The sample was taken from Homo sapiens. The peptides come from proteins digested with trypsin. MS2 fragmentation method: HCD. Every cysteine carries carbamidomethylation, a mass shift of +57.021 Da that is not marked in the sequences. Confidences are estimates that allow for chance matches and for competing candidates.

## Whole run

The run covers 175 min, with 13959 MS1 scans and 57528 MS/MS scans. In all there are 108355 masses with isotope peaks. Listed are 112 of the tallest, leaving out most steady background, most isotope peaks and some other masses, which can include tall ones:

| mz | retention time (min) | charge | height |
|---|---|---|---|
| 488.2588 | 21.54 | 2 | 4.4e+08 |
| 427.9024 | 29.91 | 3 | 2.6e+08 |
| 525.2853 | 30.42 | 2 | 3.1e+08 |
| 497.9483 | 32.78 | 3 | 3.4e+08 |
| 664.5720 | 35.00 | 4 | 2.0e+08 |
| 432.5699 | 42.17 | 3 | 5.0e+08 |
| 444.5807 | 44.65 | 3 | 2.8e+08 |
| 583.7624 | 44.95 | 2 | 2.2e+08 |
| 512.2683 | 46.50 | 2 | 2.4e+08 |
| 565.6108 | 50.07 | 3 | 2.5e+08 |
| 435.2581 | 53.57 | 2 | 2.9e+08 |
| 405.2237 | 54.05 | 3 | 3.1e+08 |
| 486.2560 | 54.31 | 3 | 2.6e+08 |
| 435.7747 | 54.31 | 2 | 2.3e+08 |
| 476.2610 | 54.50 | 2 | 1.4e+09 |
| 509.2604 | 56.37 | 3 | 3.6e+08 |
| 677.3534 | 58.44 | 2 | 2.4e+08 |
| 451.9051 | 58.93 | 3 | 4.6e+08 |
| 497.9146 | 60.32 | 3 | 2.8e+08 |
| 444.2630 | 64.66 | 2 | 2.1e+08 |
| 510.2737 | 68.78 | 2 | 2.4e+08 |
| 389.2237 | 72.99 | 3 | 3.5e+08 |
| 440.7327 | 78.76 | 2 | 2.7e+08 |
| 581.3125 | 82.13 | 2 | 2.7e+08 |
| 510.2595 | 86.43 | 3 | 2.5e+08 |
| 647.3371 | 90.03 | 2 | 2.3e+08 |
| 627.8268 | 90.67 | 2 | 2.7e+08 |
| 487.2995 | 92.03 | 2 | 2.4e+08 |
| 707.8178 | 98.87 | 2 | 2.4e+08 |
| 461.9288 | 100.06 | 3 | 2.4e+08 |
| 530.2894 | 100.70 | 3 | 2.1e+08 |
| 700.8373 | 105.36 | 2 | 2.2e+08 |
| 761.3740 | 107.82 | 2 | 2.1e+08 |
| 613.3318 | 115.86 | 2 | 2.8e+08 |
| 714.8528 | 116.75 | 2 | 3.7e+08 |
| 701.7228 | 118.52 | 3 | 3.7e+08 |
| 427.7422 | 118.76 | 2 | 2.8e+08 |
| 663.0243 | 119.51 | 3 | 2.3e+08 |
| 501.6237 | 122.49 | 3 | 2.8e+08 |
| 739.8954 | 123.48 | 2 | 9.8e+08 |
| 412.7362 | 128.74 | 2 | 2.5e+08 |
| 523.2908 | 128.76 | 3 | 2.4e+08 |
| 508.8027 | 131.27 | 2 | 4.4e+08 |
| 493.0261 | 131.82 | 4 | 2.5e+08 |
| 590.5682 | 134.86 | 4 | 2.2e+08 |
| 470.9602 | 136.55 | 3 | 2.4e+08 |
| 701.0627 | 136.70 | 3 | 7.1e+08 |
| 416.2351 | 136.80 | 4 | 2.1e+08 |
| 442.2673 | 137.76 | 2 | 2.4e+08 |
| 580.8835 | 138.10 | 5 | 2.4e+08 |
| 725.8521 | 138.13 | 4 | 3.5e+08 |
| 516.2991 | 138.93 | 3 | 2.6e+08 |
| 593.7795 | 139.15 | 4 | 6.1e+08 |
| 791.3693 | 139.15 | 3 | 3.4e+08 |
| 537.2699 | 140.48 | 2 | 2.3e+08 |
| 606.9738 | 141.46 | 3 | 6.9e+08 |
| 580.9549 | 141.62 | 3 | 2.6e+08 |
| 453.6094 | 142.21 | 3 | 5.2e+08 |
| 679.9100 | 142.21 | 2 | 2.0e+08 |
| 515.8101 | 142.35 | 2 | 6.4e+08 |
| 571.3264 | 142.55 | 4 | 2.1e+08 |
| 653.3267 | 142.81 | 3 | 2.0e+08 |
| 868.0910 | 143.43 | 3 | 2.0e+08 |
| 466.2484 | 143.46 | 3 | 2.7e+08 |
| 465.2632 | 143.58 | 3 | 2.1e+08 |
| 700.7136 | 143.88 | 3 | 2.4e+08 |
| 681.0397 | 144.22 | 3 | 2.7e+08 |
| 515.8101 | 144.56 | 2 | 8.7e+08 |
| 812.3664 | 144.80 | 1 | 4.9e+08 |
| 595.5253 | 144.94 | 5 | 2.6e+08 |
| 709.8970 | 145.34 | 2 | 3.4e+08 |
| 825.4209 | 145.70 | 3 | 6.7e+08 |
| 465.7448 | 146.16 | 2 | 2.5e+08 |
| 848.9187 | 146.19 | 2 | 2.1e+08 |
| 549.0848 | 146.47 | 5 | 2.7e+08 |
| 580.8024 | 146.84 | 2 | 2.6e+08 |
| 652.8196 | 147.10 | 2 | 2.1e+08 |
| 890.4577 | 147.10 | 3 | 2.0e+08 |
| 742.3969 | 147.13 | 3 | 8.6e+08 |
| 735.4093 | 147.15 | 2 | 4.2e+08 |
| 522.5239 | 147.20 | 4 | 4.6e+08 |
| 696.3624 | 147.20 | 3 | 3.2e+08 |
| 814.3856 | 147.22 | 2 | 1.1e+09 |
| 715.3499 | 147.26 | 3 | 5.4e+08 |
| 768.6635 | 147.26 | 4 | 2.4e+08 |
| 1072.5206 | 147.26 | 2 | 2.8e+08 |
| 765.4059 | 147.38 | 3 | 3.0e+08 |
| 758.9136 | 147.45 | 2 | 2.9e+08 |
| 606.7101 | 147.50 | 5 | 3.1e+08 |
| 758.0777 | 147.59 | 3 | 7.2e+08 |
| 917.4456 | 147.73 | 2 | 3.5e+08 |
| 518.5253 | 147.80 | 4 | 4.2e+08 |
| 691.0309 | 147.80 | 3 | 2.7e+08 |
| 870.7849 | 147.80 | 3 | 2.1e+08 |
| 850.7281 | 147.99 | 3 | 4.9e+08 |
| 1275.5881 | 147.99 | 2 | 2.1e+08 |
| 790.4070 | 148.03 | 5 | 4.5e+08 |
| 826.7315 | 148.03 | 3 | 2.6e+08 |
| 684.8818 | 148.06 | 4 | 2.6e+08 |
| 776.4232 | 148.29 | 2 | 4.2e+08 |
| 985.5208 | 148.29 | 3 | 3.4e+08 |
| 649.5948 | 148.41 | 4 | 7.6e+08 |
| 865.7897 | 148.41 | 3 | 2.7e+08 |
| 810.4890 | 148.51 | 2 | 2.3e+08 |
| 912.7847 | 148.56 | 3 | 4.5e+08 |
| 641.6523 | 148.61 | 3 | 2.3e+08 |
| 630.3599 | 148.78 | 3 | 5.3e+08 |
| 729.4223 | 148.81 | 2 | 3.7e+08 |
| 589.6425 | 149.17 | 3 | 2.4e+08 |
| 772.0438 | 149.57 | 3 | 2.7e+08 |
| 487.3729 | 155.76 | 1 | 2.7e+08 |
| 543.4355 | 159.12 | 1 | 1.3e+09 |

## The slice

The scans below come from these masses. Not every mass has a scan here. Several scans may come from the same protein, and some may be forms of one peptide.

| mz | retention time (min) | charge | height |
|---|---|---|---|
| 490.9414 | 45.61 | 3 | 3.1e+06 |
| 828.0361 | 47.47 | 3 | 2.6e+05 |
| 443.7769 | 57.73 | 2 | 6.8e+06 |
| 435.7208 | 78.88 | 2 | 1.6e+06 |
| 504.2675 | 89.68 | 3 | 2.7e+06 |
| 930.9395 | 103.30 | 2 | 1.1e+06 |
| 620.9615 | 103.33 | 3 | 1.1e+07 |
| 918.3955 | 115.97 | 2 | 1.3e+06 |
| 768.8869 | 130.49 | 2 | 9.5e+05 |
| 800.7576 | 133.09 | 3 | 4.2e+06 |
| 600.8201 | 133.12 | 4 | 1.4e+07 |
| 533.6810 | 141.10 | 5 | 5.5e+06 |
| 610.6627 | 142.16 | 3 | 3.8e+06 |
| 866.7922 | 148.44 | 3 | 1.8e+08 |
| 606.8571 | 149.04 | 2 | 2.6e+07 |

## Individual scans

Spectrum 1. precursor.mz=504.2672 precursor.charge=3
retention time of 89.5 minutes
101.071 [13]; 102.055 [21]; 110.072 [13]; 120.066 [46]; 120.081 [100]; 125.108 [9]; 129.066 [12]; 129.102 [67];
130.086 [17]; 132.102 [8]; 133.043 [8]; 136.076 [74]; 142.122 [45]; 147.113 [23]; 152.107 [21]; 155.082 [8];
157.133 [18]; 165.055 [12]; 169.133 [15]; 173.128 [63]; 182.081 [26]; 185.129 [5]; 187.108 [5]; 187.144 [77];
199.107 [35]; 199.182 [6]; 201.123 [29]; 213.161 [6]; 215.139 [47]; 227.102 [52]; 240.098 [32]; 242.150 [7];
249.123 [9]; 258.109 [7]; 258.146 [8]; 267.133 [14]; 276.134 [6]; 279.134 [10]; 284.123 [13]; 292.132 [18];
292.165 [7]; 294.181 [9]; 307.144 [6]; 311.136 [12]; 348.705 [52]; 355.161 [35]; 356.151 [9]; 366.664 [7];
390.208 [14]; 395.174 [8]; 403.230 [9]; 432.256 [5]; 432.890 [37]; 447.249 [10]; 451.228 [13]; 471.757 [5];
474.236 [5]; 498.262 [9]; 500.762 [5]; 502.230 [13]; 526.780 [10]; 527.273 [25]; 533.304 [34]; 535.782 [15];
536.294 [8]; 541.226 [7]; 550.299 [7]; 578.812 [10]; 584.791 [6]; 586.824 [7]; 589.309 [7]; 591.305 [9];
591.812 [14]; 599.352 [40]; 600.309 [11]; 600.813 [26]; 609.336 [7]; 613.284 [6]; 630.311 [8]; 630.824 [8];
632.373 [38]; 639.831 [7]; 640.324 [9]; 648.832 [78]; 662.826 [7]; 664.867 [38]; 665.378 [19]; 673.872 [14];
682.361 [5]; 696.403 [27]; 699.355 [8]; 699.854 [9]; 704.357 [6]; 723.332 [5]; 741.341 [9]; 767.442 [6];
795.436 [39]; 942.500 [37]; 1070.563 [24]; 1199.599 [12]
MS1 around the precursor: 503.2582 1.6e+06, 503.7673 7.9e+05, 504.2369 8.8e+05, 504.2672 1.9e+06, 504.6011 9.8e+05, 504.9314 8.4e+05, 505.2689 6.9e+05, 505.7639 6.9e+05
Ions assigned: immonium Q 101.07, immonium E 102.06, immonium F 120.08, y1-H2O 129.10, y1-NH3 130.09, immonium Y 136.08, y1 147.11, a2 187.14, b2 215.14, y2-H2O 258.15, b3-H2O 294.18, internal-PEQ 355.16, y3 432.26, y10(3+) 432.89, y7(2+) 471.76, precursor-H2O(3+) 498.26, internal-PEQF 502.23, y8-H2O(2+) 526.78, y8-NH3(2+) 527.27, y4 533.30, y8(2+) 535.78, y9-H2O(2+) 591.31, y9(2+) 600.31, y5 632.37, y10-H2O(2+) 639.83, y10-NH3(2+) 640.32, y10(2+) 648.83, y11(2+) 699.36, y11(2+) 13C 699.85, y6 795.44, y7 942.50, y8 1070.56, y9 1199.60
Match: LTPEQFYVTREK 99%

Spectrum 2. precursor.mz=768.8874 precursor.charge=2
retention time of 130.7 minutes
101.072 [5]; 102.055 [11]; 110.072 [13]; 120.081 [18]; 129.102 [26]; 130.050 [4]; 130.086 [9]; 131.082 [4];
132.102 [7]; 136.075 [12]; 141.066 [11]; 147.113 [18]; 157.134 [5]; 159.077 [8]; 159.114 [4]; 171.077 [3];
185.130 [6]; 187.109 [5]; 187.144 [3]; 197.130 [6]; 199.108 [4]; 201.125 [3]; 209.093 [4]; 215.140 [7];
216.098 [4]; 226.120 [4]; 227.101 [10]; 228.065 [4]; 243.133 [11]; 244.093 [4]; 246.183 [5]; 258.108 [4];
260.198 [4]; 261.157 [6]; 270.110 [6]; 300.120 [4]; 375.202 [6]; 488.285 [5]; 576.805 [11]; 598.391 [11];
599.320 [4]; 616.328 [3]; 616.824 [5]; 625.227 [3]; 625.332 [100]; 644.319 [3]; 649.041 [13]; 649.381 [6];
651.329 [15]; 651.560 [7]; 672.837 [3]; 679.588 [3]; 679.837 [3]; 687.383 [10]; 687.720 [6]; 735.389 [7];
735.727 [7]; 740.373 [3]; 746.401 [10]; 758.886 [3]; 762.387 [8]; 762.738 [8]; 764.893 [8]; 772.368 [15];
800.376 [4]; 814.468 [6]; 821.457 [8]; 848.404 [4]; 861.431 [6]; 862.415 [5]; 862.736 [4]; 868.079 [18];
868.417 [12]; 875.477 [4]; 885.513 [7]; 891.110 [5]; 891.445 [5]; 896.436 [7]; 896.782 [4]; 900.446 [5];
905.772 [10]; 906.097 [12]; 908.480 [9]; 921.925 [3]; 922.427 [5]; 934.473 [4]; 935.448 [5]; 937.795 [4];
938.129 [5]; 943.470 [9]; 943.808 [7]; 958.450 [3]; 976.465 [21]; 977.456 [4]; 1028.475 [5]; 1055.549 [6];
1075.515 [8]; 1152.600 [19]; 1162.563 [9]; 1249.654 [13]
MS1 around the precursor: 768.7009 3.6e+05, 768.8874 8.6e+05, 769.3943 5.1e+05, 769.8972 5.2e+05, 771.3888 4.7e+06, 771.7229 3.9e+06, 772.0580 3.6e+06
Ions assigned: immonium E 102.06, immonium F 120.08, y1-H2O 129.10, y1-NH3 130.09, a2 131.08, immonium Y 136.08, b2-H2O 141.07, y1 147.11, b2 159.08, y2 261.16, b3-H2O 270.11, y3 375.20, y4 488.29, y10(2+) 576.81, internal-PPFSGI 599.32, y11-H2O(2+) 616.33, y11-NH3(2+) 616.82, y11(2+) 625.33, y13(2+) 740.37, y7 821.46, b9-H2O 868.42, y8-NH3 891.45, y8 908.48, y9 1055.55, y10 1152.60, b11 1162.56, y11 1249.65
Match: GTEPPFSGIYLNNK 99%

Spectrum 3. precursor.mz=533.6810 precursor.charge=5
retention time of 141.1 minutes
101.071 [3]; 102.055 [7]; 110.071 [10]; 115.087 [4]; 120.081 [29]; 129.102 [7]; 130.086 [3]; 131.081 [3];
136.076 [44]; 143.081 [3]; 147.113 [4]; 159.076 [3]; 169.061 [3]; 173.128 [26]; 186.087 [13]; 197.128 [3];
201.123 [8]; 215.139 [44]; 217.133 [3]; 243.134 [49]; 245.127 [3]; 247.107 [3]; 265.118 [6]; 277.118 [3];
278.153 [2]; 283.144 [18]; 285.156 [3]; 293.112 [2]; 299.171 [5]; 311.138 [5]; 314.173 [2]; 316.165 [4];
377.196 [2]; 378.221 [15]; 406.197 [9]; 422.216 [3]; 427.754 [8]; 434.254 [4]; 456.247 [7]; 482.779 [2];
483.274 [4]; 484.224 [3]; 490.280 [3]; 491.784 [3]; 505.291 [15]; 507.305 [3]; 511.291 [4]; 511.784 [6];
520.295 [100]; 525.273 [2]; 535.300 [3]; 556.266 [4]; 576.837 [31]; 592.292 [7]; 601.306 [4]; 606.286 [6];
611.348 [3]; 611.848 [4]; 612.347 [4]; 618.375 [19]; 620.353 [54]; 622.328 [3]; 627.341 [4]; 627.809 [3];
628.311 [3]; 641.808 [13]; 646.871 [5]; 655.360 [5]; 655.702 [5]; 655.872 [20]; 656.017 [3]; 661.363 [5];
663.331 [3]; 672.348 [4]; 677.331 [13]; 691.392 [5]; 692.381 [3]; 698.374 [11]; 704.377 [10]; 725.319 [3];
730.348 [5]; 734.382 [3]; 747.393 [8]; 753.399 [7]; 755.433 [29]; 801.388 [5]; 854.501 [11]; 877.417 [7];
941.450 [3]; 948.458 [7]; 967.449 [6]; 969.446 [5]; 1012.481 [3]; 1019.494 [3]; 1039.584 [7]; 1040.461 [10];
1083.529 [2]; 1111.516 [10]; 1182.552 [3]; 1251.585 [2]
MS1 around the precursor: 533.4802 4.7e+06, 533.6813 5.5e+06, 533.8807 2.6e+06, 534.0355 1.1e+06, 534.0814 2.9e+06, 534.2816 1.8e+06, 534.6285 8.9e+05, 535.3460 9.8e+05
Ions assigned: immonium Q 101.07, immonium E 102.06, immonium H 110.07, internal-AA-CO 115.09, immonium F 120.08, y1-H2O 129.10, y1-NH3 130.09, internal-AS-CO 131.08, immonium Y 136.08, internal-AA 143.08, y1 147.11, internal-AS 159.08, internal-SI-CO 173.13, internal-GQ 186.09, internal-SI 201.12, a2 215.14, internal-PF-CO 217.13, b2 243.13, internal-PF 245.13, internal-EY-CO 265.12, internal-FE 277.12, y2 278.15, internal-YF-CO 283.14, internal-GQV 285.16, internal-EY 293.11, internal-IGQ 299.17, internal-YF 311.14, internal-PFA 316.17, y6(2+) 378.22, b3 406.20, internal-GQVH 422.22, y7(2+) 427.75, y3 434.25, y8-NH3(2+) 483.27, b7(2+) 484.22, y8(2+) 491.78, y4 505.29, y9-NH3(2+) 511.78, y9(2+) 520.30, y10(2+) 576.84, b9(2+) 606.29, y11-H2O(2+) 611.35, y11-H2O(2+) 13C 611.85, y11-H2O(2+) 13C2 612.35, y5 618.38, y11(2+) 620.35, b10(2+) 641.81, y12-H2O(2+) 646.87, y12(2+) 655.87, y18(3+) 661.36, b11(2+) 677.33, y13(2+) 691.39, y19(3+) 704.38, y20(3+) 753.40, y6 755.43, y7 854.50, b7 967.45, y9 1039.58
Match: LEYFEERPFAAASIGQVHLARMK via the M+1 peak 99%

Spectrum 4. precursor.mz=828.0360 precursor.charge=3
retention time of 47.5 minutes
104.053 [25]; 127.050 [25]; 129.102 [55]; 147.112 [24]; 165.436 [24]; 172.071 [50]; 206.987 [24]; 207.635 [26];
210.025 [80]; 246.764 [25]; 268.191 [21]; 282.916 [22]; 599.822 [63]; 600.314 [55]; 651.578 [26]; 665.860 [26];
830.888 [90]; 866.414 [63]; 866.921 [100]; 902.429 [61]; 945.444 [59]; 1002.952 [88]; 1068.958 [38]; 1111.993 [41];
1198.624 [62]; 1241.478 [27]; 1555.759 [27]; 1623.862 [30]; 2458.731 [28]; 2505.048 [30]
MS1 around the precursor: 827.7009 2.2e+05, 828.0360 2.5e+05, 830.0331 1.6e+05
Ions assigned: immonium M 104.05, y1-H2O 129.10, y1 147.11, b2 172.07, y10(2+) 599.82, y15(2+) 830.89, y16(2+) 866.41, y16(2+) 13C 866.92, y18(2+) 945.44, y19(2+) 1002.95, y21(2+) 1111.99, y10 1198.62
Match: GNSSMDSAAGCSGTPPICRQAQTK via the M+1 peak 90%

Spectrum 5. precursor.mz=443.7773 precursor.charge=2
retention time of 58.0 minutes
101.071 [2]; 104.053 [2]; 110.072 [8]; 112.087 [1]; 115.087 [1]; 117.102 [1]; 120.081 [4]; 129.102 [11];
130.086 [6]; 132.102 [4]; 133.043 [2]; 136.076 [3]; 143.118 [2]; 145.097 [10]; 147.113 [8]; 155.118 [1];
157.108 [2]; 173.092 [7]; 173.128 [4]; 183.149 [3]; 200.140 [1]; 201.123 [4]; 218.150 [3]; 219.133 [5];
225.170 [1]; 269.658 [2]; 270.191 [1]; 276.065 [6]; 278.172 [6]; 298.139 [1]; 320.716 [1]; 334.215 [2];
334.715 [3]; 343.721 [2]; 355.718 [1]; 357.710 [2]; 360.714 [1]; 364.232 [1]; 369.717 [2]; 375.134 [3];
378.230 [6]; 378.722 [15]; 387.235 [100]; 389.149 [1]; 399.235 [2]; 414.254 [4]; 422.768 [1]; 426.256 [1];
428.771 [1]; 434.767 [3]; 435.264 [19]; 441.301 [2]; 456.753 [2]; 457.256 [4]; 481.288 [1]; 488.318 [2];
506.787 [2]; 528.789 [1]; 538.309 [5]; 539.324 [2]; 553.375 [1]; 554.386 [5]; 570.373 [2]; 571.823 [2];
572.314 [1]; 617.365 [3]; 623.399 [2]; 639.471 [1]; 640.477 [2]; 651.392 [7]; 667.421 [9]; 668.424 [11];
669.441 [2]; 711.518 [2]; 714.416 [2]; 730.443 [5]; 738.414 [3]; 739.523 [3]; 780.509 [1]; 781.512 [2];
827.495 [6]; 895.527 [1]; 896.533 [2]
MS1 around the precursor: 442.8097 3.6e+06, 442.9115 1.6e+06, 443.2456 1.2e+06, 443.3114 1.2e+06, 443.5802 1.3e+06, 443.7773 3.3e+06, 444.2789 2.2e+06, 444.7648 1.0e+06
Ions assigned: nothing assigned
Match: no peptide assigned

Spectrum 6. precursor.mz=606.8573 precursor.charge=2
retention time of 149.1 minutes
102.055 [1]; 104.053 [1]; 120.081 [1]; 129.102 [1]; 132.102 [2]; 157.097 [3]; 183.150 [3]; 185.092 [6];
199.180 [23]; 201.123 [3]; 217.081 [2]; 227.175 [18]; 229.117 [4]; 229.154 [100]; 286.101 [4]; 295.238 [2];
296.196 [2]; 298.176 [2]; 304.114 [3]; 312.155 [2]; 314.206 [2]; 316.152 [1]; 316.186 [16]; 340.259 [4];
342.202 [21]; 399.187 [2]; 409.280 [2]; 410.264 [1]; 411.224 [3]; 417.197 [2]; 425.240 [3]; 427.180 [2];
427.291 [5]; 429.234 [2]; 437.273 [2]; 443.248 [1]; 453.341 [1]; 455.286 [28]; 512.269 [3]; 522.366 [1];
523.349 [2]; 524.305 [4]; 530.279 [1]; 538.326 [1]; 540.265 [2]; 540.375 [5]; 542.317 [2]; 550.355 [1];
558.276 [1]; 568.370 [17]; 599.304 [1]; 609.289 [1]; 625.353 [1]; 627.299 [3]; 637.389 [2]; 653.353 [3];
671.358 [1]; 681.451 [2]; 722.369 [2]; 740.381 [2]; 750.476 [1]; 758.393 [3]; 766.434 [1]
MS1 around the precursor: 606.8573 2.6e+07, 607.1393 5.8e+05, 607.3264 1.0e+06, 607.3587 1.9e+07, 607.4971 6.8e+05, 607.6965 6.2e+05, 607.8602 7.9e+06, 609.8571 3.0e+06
Ions assigned: immonium E 102.06, y1 132.10, internal-SP-CO 157.10, internal-SP 185.09, a2 199.18, internal-IS 201.12, internal-SE 217.08, b2 227.18, internal-LD 229.12, y2 229.15, internal-SES-H2O 286.10, internal-LIS-H2O 296.20, y3-H2O 298.18, internal-SES 304.11, internal-LIS 314.21, y3 316.19, b3 340.26, internal-ILD 342.20, internal-ISES 417.20, a4 427.29, internal-DLIS 429.23, b4-H2O 437.27, internal-LISE 443.25, b4 455.29, a5 540.38, b5-H2O 550.36, b5 568.37, b6 681.45, b7-H2O 750.48
Match: IILDLISESPI 99%

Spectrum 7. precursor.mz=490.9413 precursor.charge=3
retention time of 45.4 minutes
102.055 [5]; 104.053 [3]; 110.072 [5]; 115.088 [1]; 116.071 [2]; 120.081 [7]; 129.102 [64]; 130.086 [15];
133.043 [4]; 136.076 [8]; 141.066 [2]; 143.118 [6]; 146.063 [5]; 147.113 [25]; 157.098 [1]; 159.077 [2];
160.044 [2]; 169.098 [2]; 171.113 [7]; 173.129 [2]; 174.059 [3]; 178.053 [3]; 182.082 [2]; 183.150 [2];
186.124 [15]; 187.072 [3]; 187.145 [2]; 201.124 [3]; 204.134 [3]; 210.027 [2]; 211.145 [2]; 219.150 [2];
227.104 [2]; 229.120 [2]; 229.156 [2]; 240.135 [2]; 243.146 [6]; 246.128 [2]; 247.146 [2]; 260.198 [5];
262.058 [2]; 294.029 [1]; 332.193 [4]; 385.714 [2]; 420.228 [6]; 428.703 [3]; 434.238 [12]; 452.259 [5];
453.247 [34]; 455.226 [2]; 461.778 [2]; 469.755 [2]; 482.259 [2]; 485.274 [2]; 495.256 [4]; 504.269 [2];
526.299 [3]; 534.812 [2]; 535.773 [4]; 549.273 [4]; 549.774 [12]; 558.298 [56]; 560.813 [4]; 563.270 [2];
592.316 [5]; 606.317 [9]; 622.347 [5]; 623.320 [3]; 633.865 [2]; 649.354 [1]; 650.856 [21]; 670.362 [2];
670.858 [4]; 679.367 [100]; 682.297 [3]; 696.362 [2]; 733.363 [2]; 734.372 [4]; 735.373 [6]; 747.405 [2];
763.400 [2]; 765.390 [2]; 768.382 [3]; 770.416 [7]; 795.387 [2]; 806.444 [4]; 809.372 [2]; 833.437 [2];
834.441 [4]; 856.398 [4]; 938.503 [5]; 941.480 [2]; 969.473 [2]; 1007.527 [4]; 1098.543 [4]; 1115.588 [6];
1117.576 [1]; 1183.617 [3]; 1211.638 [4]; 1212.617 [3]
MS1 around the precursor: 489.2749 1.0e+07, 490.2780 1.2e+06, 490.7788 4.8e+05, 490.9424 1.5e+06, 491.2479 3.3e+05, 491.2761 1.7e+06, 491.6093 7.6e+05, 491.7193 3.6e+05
Ions assigned: immonium E 102.06, y1-H2O 129.10, y1-NH3 130.09, immonium C(cam) 133.04, a2 143.12, y1 147.11, b2 171.11, internal-GK 186.12, internal-VE-CO 201.12, internal-VE 229.12, internal-GGK 243.15, y2 260.20, y3 420.23, y11(3+) 434.24, y7(2+) 452.26, y12(3+) 453.25, b9(2+) 461.78, b10(2+) 526.30, y4 549.27, y9(2+) 558.30, b11(2+) 606.32, y10(2+) 622.35, y11(2+) 650.86, y12-H2O(2+) 670.36, y12-NH3(2+) 670.86, y12(2+) 679.37, y6 747.41, y9 1115.59
Match: IGGKPDRVVECIK 99%

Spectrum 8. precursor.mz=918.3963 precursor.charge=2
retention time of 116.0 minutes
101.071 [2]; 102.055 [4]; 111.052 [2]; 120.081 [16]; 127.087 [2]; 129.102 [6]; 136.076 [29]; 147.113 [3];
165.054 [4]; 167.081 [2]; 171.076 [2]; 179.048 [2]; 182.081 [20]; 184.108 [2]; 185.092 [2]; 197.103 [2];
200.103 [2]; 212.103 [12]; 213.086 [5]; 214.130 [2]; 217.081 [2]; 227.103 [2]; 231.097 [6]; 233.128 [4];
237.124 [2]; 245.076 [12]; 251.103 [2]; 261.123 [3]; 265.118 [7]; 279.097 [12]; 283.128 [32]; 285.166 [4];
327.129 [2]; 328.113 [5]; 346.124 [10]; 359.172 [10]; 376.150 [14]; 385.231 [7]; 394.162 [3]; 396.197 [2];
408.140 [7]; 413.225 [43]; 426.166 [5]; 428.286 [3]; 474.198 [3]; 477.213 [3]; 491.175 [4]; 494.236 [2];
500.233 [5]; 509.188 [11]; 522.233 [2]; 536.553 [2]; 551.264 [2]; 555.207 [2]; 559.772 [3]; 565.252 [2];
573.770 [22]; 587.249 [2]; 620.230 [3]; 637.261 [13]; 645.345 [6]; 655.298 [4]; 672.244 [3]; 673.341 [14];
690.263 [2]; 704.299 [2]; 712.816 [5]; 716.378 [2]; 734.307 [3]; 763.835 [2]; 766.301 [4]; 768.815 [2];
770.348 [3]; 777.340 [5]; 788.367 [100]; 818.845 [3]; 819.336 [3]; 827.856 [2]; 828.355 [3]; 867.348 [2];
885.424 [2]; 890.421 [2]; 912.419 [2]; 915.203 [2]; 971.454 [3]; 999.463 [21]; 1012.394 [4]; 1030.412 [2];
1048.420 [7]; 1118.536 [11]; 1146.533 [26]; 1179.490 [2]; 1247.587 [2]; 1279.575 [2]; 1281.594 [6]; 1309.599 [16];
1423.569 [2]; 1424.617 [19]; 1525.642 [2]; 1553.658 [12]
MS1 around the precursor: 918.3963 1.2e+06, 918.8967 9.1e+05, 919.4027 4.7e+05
Ions assigned: immonium Q 101.07, immonium E 102.06, immonium F 120.08, immonium Y 136.08, y1 182.08, internal-PN-CO 184.11, internal-DP-CO 185.09, b2-NH3 197.10, internal-AQ 200.10, internal-PN 212.10, internal-DP 213.09, b2 214.13, internal-DE-CO 217.08, internal-ET 231.10, internal-PY-CO 233.13, internal-DE 245.08, internal-YD-CO 251.10, internal-PY 261.12, y2-H2O 265.12, internal-YD 279.10, y2 283.13, b3 285.17, internal-DPN 327.13, internal-DET-H2O 328.11, internal-DET 346.12, internal-PNF 359.17, internal-PYD 376.15, a4 385.23, y3-H2O 394.16, b4-NH3 396.20, internal-YDE 408.14, b4 413.23, internal-FYD 426.17, internal-DPNF 474.20, b9(2+) 500.23, y4-H2O 509.19, internal-PNFY 522.23, internal-FYDE 555.21, b10-NH3(2+) 565.25, b10(2+) 573.77, internal-PYDPN 587.25, internal-PNFYD 637.26, a6 645.35, b11(2+) 655.30, y5-H2O 672.24, b6 673.34, y5 690.26, b12-NH3(2+) 704.30, b12(2+) 712.82, internal-PNFYDE 766.30, b13-NH3(2+) 768.82, b7-H2O 770.35, b13(2+) 777.34, b7 788.37, b14-H2O(2+) 818.85, b14(2+) 827.86, b14(2+) 13C 828.36, b8 885.42, b9 999.46, y8-H2O 1030.41, y8 1048.42, a10 1118.54, b10 1146.53, a11 1281.59, b11 1309.60, y11 1423.57, b12 1424.62, b13 1553.66
Match: GRAQPYDPNFYDETY 99%

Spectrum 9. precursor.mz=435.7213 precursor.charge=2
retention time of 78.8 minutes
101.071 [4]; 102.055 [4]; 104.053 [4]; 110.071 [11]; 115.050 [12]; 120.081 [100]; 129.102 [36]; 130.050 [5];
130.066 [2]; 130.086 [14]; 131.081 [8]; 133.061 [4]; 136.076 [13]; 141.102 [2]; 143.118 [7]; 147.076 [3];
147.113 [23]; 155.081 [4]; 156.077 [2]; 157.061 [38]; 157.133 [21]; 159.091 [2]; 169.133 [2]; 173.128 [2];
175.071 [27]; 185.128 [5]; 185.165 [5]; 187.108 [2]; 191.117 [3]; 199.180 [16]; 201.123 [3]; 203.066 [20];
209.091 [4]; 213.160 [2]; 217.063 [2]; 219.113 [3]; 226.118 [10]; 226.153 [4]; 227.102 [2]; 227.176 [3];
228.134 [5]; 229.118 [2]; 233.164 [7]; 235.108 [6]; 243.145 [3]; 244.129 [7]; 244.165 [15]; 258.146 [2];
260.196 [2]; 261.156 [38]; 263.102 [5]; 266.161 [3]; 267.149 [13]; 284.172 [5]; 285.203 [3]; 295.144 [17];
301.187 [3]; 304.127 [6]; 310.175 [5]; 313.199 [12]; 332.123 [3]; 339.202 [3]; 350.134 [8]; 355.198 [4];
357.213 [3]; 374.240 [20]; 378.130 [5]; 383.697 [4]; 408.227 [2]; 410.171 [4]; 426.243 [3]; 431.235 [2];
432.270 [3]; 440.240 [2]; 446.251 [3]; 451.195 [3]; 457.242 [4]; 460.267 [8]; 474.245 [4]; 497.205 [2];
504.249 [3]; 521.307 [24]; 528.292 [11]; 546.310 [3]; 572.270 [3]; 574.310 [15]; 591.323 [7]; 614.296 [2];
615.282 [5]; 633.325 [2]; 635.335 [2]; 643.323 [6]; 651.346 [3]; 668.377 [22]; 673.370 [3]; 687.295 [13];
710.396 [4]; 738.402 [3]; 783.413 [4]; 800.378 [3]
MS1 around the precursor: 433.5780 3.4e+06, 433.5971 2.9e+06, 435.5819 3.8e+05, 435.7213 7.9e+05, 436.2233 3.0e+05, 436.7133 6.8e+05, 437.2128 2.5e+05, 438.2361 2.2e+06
Ions assigned: immonium F 120.08, y1-H2O 129.10, y1-NH3 130.09, y1 147.11, a2 175.07, b2 203.07, y2-H2O 243.15, y2-NH3 244.13, y2 261.16, b3-H2O 332.12, b3 350.13, y3-NH3 357.21, y3 374.24, internal-FFI 408.23, internal-DFF 410.17, b4 497.21, y4 521.31, y5-NH3 651.35, y5 668.38
Match: SDFFINK 99%

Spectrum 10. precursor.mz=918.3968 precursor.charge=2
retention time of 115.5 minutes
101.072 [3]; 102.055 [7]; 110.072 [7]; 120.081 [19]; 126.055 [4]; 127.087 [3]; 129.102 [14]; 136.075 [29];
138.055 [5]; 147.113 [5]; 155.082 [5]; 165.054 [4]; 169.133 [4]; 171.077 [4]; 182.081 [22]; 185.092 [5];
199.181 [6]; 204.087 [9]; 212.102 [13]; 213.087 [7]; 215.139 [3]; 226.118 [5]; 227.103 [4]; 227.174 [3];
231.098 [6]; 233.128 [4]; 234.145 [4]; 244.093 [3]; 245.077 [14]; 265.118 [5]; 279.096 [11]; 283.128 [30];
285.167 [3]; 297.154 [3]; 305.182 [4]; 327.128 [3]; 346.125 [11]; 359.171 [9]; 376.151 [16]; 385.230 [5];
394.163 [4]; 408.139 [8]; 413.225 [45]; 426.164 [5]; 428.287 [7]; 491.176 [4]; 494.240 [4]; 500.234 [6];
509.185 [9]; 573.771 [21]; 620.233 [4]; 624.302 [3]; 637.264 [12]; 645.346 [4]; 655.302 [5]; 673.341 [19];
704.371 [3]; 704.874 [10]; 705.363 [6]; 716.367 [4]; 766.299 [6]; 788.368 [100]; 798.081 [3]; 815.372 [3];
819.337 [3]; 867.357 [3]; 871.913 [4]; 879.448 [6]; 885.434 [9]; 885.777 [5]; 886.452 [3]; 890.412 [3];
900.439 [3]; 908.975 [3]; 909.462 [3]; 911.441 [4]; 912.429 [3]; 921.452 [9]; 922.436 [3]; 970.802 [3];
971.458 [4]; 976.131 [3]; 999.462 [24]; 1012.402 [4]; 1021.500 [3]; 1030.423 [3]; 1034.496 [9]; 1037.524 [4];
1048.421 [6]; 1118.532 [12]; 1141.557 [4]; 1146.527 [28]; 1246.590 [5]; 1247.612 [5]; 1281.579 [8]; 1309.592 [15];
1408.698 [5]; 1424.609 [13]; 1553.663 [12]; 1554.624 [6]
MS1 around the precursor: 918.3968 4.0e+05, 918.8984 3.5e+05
Same precursor as scan 8. Shared peaks include scan 8's b10(2+), b11, b11(2+), b12, b13, y1, y2 and y8.
Ions assigned: immonium Q 101.07, immonium E 102.06, immonium F 120.08, immonium Y 136.08, y1 182.08, internal-DP-CO 185.09, internal-PN 212.10, internal-DP 213.09, internal-QP 226.12, internal-ET 231.10, internal-DE 245.08, y2-H2O 265.12, internal-YD 279.10, y2 283.13, b3 285.17, internal-AQP 297.15, internal-DPN 327.13, internal-DET 346.13, internal-PNF 359.17, internal-PYD 376.15, a4 385.23, y3-H2O 394.16, internal-YDE 408.14, b4 413.23, internal-FYD 426.16, b9(2+) 500.23, y4-H2O 509.19, b10(2+) 573.77, internal-PNFYD 637.26, a6 645.35, b11(2+) 655.30, b6 673.34, internal-PNFYDE 766.30, b7 788.37, b9 999.46, y8-H2O 1030.42, y8 1048.42, a10 1118.53, b10 1146.53, b11 1309.59, b12 1424.61, b13 1553.66
Match: GRAQPYDPNFYDETY 99%

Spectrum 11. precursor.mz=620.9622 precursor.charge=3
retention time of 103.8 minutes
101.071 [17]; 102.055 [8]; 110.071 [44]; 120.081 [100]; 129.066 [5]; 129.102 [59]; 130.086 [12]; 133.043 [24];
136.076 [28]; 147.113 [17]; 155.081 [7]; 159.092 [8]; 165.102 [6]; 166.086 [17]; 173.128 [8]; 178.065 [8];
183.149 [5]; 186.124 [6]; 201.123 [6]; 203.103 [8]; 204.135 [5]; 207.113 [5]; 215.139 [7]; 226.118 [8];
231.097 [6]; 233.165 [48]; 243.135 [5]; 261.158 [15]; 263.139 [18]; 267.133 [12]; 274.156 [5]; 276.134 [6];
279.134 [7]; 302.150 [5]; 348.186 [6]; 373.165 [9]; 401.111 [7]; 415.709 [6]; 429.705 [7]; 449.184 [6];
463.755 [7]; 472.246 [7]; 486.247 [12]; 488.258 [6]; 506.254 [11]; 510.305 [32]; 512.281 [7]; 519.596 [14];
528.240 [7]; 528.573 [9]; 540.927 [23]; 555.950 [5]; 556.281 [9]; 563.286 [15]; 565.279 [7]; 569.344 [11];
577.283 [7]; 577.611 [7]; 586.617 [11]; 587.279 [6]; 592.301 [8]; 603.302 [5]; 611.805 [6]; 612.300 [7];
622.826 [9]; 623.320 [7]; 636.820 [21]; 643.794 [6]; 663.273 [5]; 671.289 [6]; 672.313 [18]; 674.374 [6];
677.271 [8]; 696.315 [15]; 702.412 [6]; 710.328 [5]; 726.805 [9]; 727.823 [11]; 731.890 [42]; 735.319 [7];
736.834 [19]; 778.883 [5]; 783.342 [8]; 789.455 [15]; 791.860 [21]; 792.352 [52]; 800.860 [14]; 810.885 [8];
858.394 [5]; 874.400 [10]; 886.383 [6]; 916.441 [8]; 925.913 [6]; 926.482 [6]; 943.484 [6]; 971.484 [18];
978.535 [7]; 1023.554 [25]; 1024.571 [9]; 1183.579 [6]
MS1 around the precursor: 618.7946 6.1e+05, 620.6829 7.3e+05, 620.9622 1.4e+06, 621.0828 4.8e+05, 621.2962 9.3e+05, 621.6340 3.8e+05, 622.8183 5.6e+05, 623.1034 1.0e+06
Ions assigned: immonium Q 101.07, immonium E 102.06, immonium H 110.07, immonium F 120.08, immonium C(cam) 133.04, a2 233.17, b2 261.16, y8(2+) 463.76, y9(2+) 512.28, y10(2+) 592.30, y11(2+) 672.31, y6 702.41, y12-H2O(2+) 727.82, y12(2+) 736.83, y7 789.46, y13-H2O(2+) 791.86, y13-NH3(2+) 792.35, y13(2+) 800.86, y14(2+) 874.40, y9 1023.55, y10 1183.58
Match: LFQECCPHSTDRVVL 99%

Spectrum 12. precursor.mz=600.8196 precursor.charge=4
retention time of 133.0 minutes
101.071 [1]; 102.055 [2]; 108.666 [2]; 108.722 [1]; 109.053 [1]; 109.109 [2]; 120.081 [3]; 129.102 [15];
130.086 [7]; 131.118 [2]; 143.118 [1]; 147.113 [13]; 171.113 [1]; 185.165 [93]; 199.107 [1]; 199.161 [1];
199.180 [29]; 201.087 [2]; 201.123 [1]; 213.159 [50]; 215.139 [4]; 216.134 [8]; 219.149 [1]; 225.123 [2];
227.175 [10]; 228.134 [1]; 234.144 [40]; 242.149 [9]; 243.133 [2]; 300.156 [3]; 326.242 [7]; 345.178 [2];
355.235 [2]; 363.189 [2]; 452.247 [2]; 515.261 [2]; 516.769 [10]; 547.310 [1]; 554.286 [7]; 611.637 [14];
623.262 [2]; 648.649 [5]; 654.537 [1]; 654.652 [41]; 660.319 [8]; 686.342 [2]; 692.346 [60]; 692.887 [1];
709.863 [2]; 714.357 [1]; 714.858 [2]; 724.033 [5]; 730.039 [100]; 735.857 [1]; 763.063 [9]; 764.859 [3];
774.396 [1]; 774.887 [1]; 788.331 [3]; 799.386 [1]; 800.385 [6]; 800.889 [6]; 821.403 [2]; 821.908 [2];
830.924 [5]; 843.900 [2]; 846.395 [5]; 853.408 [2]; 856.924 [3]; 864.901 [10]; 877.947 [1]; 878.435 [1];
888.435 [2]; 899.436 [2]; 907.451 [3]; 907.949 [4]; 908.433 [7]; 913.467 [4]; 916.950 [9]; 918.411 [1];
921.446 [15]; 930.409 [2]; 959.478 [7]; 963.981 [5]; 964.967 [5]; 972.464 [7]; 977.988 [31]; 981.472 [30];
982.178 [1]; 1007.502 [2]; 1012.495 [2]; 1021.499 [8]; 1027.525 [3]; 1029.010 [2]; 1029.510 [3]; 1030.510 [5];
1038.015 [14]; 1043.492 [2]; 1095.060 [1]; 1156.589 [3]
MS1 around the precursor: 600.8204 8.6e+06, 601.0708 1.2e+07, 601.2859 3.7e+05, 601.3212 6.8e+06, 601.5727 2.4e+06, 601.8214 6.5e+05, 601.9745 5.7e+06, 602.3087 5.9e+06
Ions assigned: immonium E 102.06, y1-H2O 129.10, y1-NH3 130.09, y1 147.11, a2 185.17, internal-II-CO 199.18, internal-AE 201.09, b2 213.16, internal-IE-CO 215.14, y2-H2O 216.13, internal-IE-H2O 225.12, internal-II 227.18, y2 234.14, internal-IE 243.13, internal-IEG 300.16, b3 326.24, y3-H2O 345.18, y3 363.19, y8(2+) 452.25, y9(2+) 516.77, y5 547.31, y14(3+) 554.29, y16(3+) 611.64, y17(3+) 654.65, y18(3+) 692.35, y12(2+) 709.86, y19(3+) 730.04, y20(3+) 763.06, y14(2+) 830.92, y15(2+) 888.44, y16-H2O(2+) 907.95, y16-NH3(2+) 908.43, y16(2+) 916.95, y17-H2O(2+) 972.46, y17(2+) 981.47, y18-H2O(2+) 1029.01, y18-NH3(2+) 1029.51, y18(2+) 1038.02
Match: LVIIEGDLERTEERAELAESK 99%

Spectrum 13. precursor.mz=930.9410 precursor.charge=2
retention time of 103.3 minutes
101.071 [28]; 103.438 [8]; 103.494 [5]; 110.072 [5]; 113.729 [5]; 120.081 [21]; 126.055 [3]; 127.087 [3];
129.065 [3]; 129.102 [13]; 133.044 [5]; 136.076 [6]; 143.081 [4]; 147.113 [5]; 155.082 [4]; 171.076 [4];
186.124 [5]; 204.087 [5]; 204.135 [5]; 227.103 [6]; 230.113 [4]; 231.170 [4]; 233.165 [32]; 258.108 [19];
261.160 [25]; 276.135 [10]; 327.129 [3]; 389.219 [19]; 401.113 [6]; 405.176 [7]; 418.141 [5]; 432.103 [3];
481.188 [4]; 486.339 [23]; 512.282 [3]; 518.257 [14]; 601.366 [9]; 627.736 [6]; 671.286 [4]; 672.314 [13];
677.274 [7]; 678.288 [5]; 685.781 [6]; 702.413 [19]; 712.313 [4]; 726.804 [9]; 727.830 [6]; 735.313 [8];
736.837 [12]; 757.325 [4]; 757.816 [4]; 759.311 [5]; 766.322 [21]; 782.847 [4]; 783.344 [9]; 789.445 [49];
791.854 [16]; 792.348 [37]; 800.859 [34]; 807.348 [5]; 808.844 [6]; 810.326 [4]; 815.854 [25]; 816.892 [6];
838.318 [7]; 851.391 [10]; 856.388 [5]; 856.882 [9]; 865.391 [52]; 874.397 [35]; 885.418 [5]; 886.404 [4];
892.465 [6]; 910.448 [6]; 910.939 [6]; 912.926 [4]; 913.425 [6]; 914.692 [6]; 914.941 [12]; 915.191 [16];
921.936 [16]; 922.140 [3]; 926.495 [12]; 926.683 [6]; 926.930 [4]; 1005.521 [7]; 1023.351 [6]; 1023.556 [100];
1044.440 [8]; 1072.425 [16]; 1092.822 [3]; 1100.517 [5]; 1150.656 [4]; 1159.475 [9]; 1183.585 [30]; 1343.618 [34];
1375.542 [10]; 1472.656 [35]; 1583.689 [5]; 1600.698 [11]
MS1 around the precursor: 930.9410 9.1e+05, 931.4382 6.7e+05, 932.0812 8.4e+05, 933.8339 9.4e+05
The same neutral mass as scan 11, at another charge and at about the same time. Recurring here: that scan's y7, y9, y9(2+), y10, y11(2+), y12(2+), y13(2+) and y14(2+).
Ions assigned: immonium Q 101.07, immonium H 110.07, immonium F 120.08, immonium C(cam) 133.04, internal-QE-CO 230.11, y2 231.17, a2 233.17, internal-QE 258.11, b2 261.16, internal-FQ 276.14, b3 389.22, internal-FQE 405.18, internal-QEC 418.14, y4 486.34, y9(2+) 512.28, b4 518.26, y5 601.37, y11(2+) 672.31, b5 678.29, y6 702.41, y12-H2O(2+) 727.83, y12(2+) 736.84, b12-H2O(2+) 757.33, b12-NH3(2+) 757.82, b12(2+) 766.32, y7 789.45, y13-H2O(2+) 791.85, y13-NH3(2+) 792.35, y13(2+) 800.86, b13-NH3(2+) 807.35, a6 810.33, b13(2+) 815.85, b6 838.32, b14-H2O(2+) 856.39, b14-NH3(2+) 856.88, b14(2+) 865.39, y14(2+) 874.40, precursor-H2O(2+) 921.94, y8 926.50, y9 1023.56, a8 1044.44, b8 1072.43, b9 1159.48, y10 1183.59, y11 1343.62, b11 1375.54, y12 1472.66, y13-NH3 1583.69, y13 1600.70
Match: LFQECCPHSTDRVVL 99%

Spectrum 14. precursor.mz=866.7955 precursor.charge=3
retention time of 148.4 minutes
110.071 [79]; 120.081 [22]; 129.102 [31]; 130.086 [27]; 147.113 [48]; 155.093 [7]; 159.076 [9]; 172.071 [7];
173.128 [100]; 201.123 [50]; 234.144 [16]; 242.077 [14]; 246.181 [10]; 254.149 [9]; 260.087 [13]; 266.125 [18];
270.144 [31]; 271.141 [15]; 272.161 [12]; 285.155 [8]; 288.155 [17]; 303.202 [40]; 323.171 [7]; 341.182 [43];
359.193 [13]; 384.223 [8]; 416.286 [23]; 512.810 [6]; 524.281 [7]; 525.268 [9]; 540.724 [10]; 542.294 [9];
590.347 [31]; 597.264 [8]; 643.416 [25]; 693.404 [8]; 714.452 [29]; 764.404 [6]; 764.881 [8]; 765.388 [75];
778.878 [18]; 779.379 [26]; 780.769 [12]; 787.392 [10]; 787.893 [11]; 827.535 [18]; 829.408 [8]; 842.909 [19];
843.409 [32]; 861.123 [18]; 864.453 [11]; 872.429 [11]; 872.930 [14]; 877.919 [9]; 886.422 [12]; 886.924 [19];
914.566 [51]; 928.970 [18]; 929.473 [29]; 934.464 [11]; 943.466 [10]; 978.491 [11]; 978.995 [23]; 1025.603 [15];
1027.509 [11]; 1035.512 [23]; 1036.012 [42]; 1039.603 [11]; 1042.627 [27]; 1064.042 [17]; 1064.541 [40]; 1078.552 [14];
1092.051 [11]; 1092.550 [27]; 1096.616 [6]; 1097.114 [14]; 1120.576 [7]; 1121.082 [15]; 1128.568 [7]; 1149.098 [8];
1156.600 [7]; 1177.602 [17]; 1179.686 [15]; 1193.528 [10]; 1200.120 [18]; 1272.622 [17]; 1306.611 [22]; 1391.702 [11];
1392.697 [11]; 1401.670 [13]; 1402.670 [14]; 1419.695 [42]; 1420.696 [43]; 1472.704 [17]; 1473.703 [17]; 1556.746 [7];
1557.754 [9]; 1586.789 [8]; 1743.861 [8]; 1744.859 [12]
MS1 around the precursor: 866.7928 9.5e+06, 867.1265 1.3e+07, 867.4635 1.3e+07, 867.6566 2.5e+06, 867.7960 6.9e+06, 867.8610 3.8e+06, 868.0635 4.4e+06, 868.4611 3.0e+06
Ions assigned: immonium H 110.07, immonium F 120.08, y1-H2O 129.10, y1-NH3 130.09, y1 147.11, b3-H2O 242.08, y2 246.18, internal-SLA-H2O 254.15, b3 260.09, internal-SLA 272.16, y3 303.20, y4 416.29, y11-H2O(2+) 512.81, b9(2+) 540.72, y12(2+) 590.35, b10(2+) 597.26, y7 643.42, y8 714.45, b13(2+) 778.88, b13(2+) 13C 779.38, y9 827.54, b14(2+) 842.91, b14(2+) 13C 843.41, precursor-NH3(3+) 861.12, b15-NH3(2+) 877.92, b15(2+) 886.42, b15(2+) 13C 886.92, y10 914.57, b17(2+) 978.49, b17(2+) 13C 979.00, y11-NH3 1025.60, b19(2+) 1035.51, b19(2+) 13C 1036.01, y11 1042.63, b20(2+) 1092.05, b20(2+) 13C 1092.55, y20(2+) 1096.62, y20(2+) 13C 1097.11, y12 1179.69, b10 1193.53, b11 1306.61, a12 1391.70, a12 13C 1392.70, b12-NH3 1402.67, b12 1419.70, b12 13C 1420.70, b13 1556.75, b13 13C 1557.75
Match: GSDFDCELRLLIHQSLAGGIIGVK 99%

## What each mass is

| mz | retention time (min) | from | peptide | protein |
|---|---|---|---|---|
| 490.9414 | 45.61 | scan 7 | IGGKPDRVVECIK | HNRNPK |
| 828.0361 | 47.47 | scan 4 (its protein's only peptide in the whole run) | GNSSMDSAAGCSGTPPICRQAQTK via the M+1 peak | NF1 (rests on one peptide) |
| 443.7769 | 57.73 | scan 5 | unassigned | - |
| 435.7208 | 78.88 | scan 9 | SDFFINK | HERC4 |
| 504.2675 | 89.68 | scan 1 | LTPEQFYVTREK | MSRB2 |
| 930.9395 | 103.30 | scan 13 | LFQECCPHSTDRVVL | HNRNPK |
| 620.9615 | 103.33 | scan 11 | LFQECCPHSTDRVVL | HNRNPK |
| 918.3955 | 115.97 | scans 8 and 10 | GRAQPYDPNFYDETY | HNRNPK |
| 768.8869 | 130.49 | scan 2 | GTEPPFSGIYLNNK | MSRB2 |
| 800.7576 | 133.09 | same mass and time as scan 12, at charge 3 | LVIIEGDLERTEERAELAESK | TPM3 |
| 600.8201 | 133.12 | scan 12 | LVIIEGDLERTEERAELAESK | TPM3 |
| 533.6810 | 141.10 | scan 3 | LEYFEERPFAAASIGQVHLARMK via the M+1 peak | COQ8A |
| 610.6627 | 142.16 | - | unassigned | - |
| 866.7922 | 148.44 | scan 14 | GSDFDCELRLLIHQSLAGGIIGVK | HNRNPK |
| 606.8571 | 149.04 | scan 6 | IILDLISESPI | HNRNPK |

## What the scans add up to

- Scans 1 and 2: 2 peptides of Methionine-R-sulfoxide reductase B2, mitochondrial (MSRB2, Q9Y3D2). These scans cover residues 58-83 of its 182 residues.
- Scans 6, 7, 8, 10, 11, 13 and 14: 5 peptides of Heterogeneous nuclear ribonucleoprotein K (HNRNPK, P61978). These scans cover residues 140-163, 180-218 and 220-234 of its 463 residues.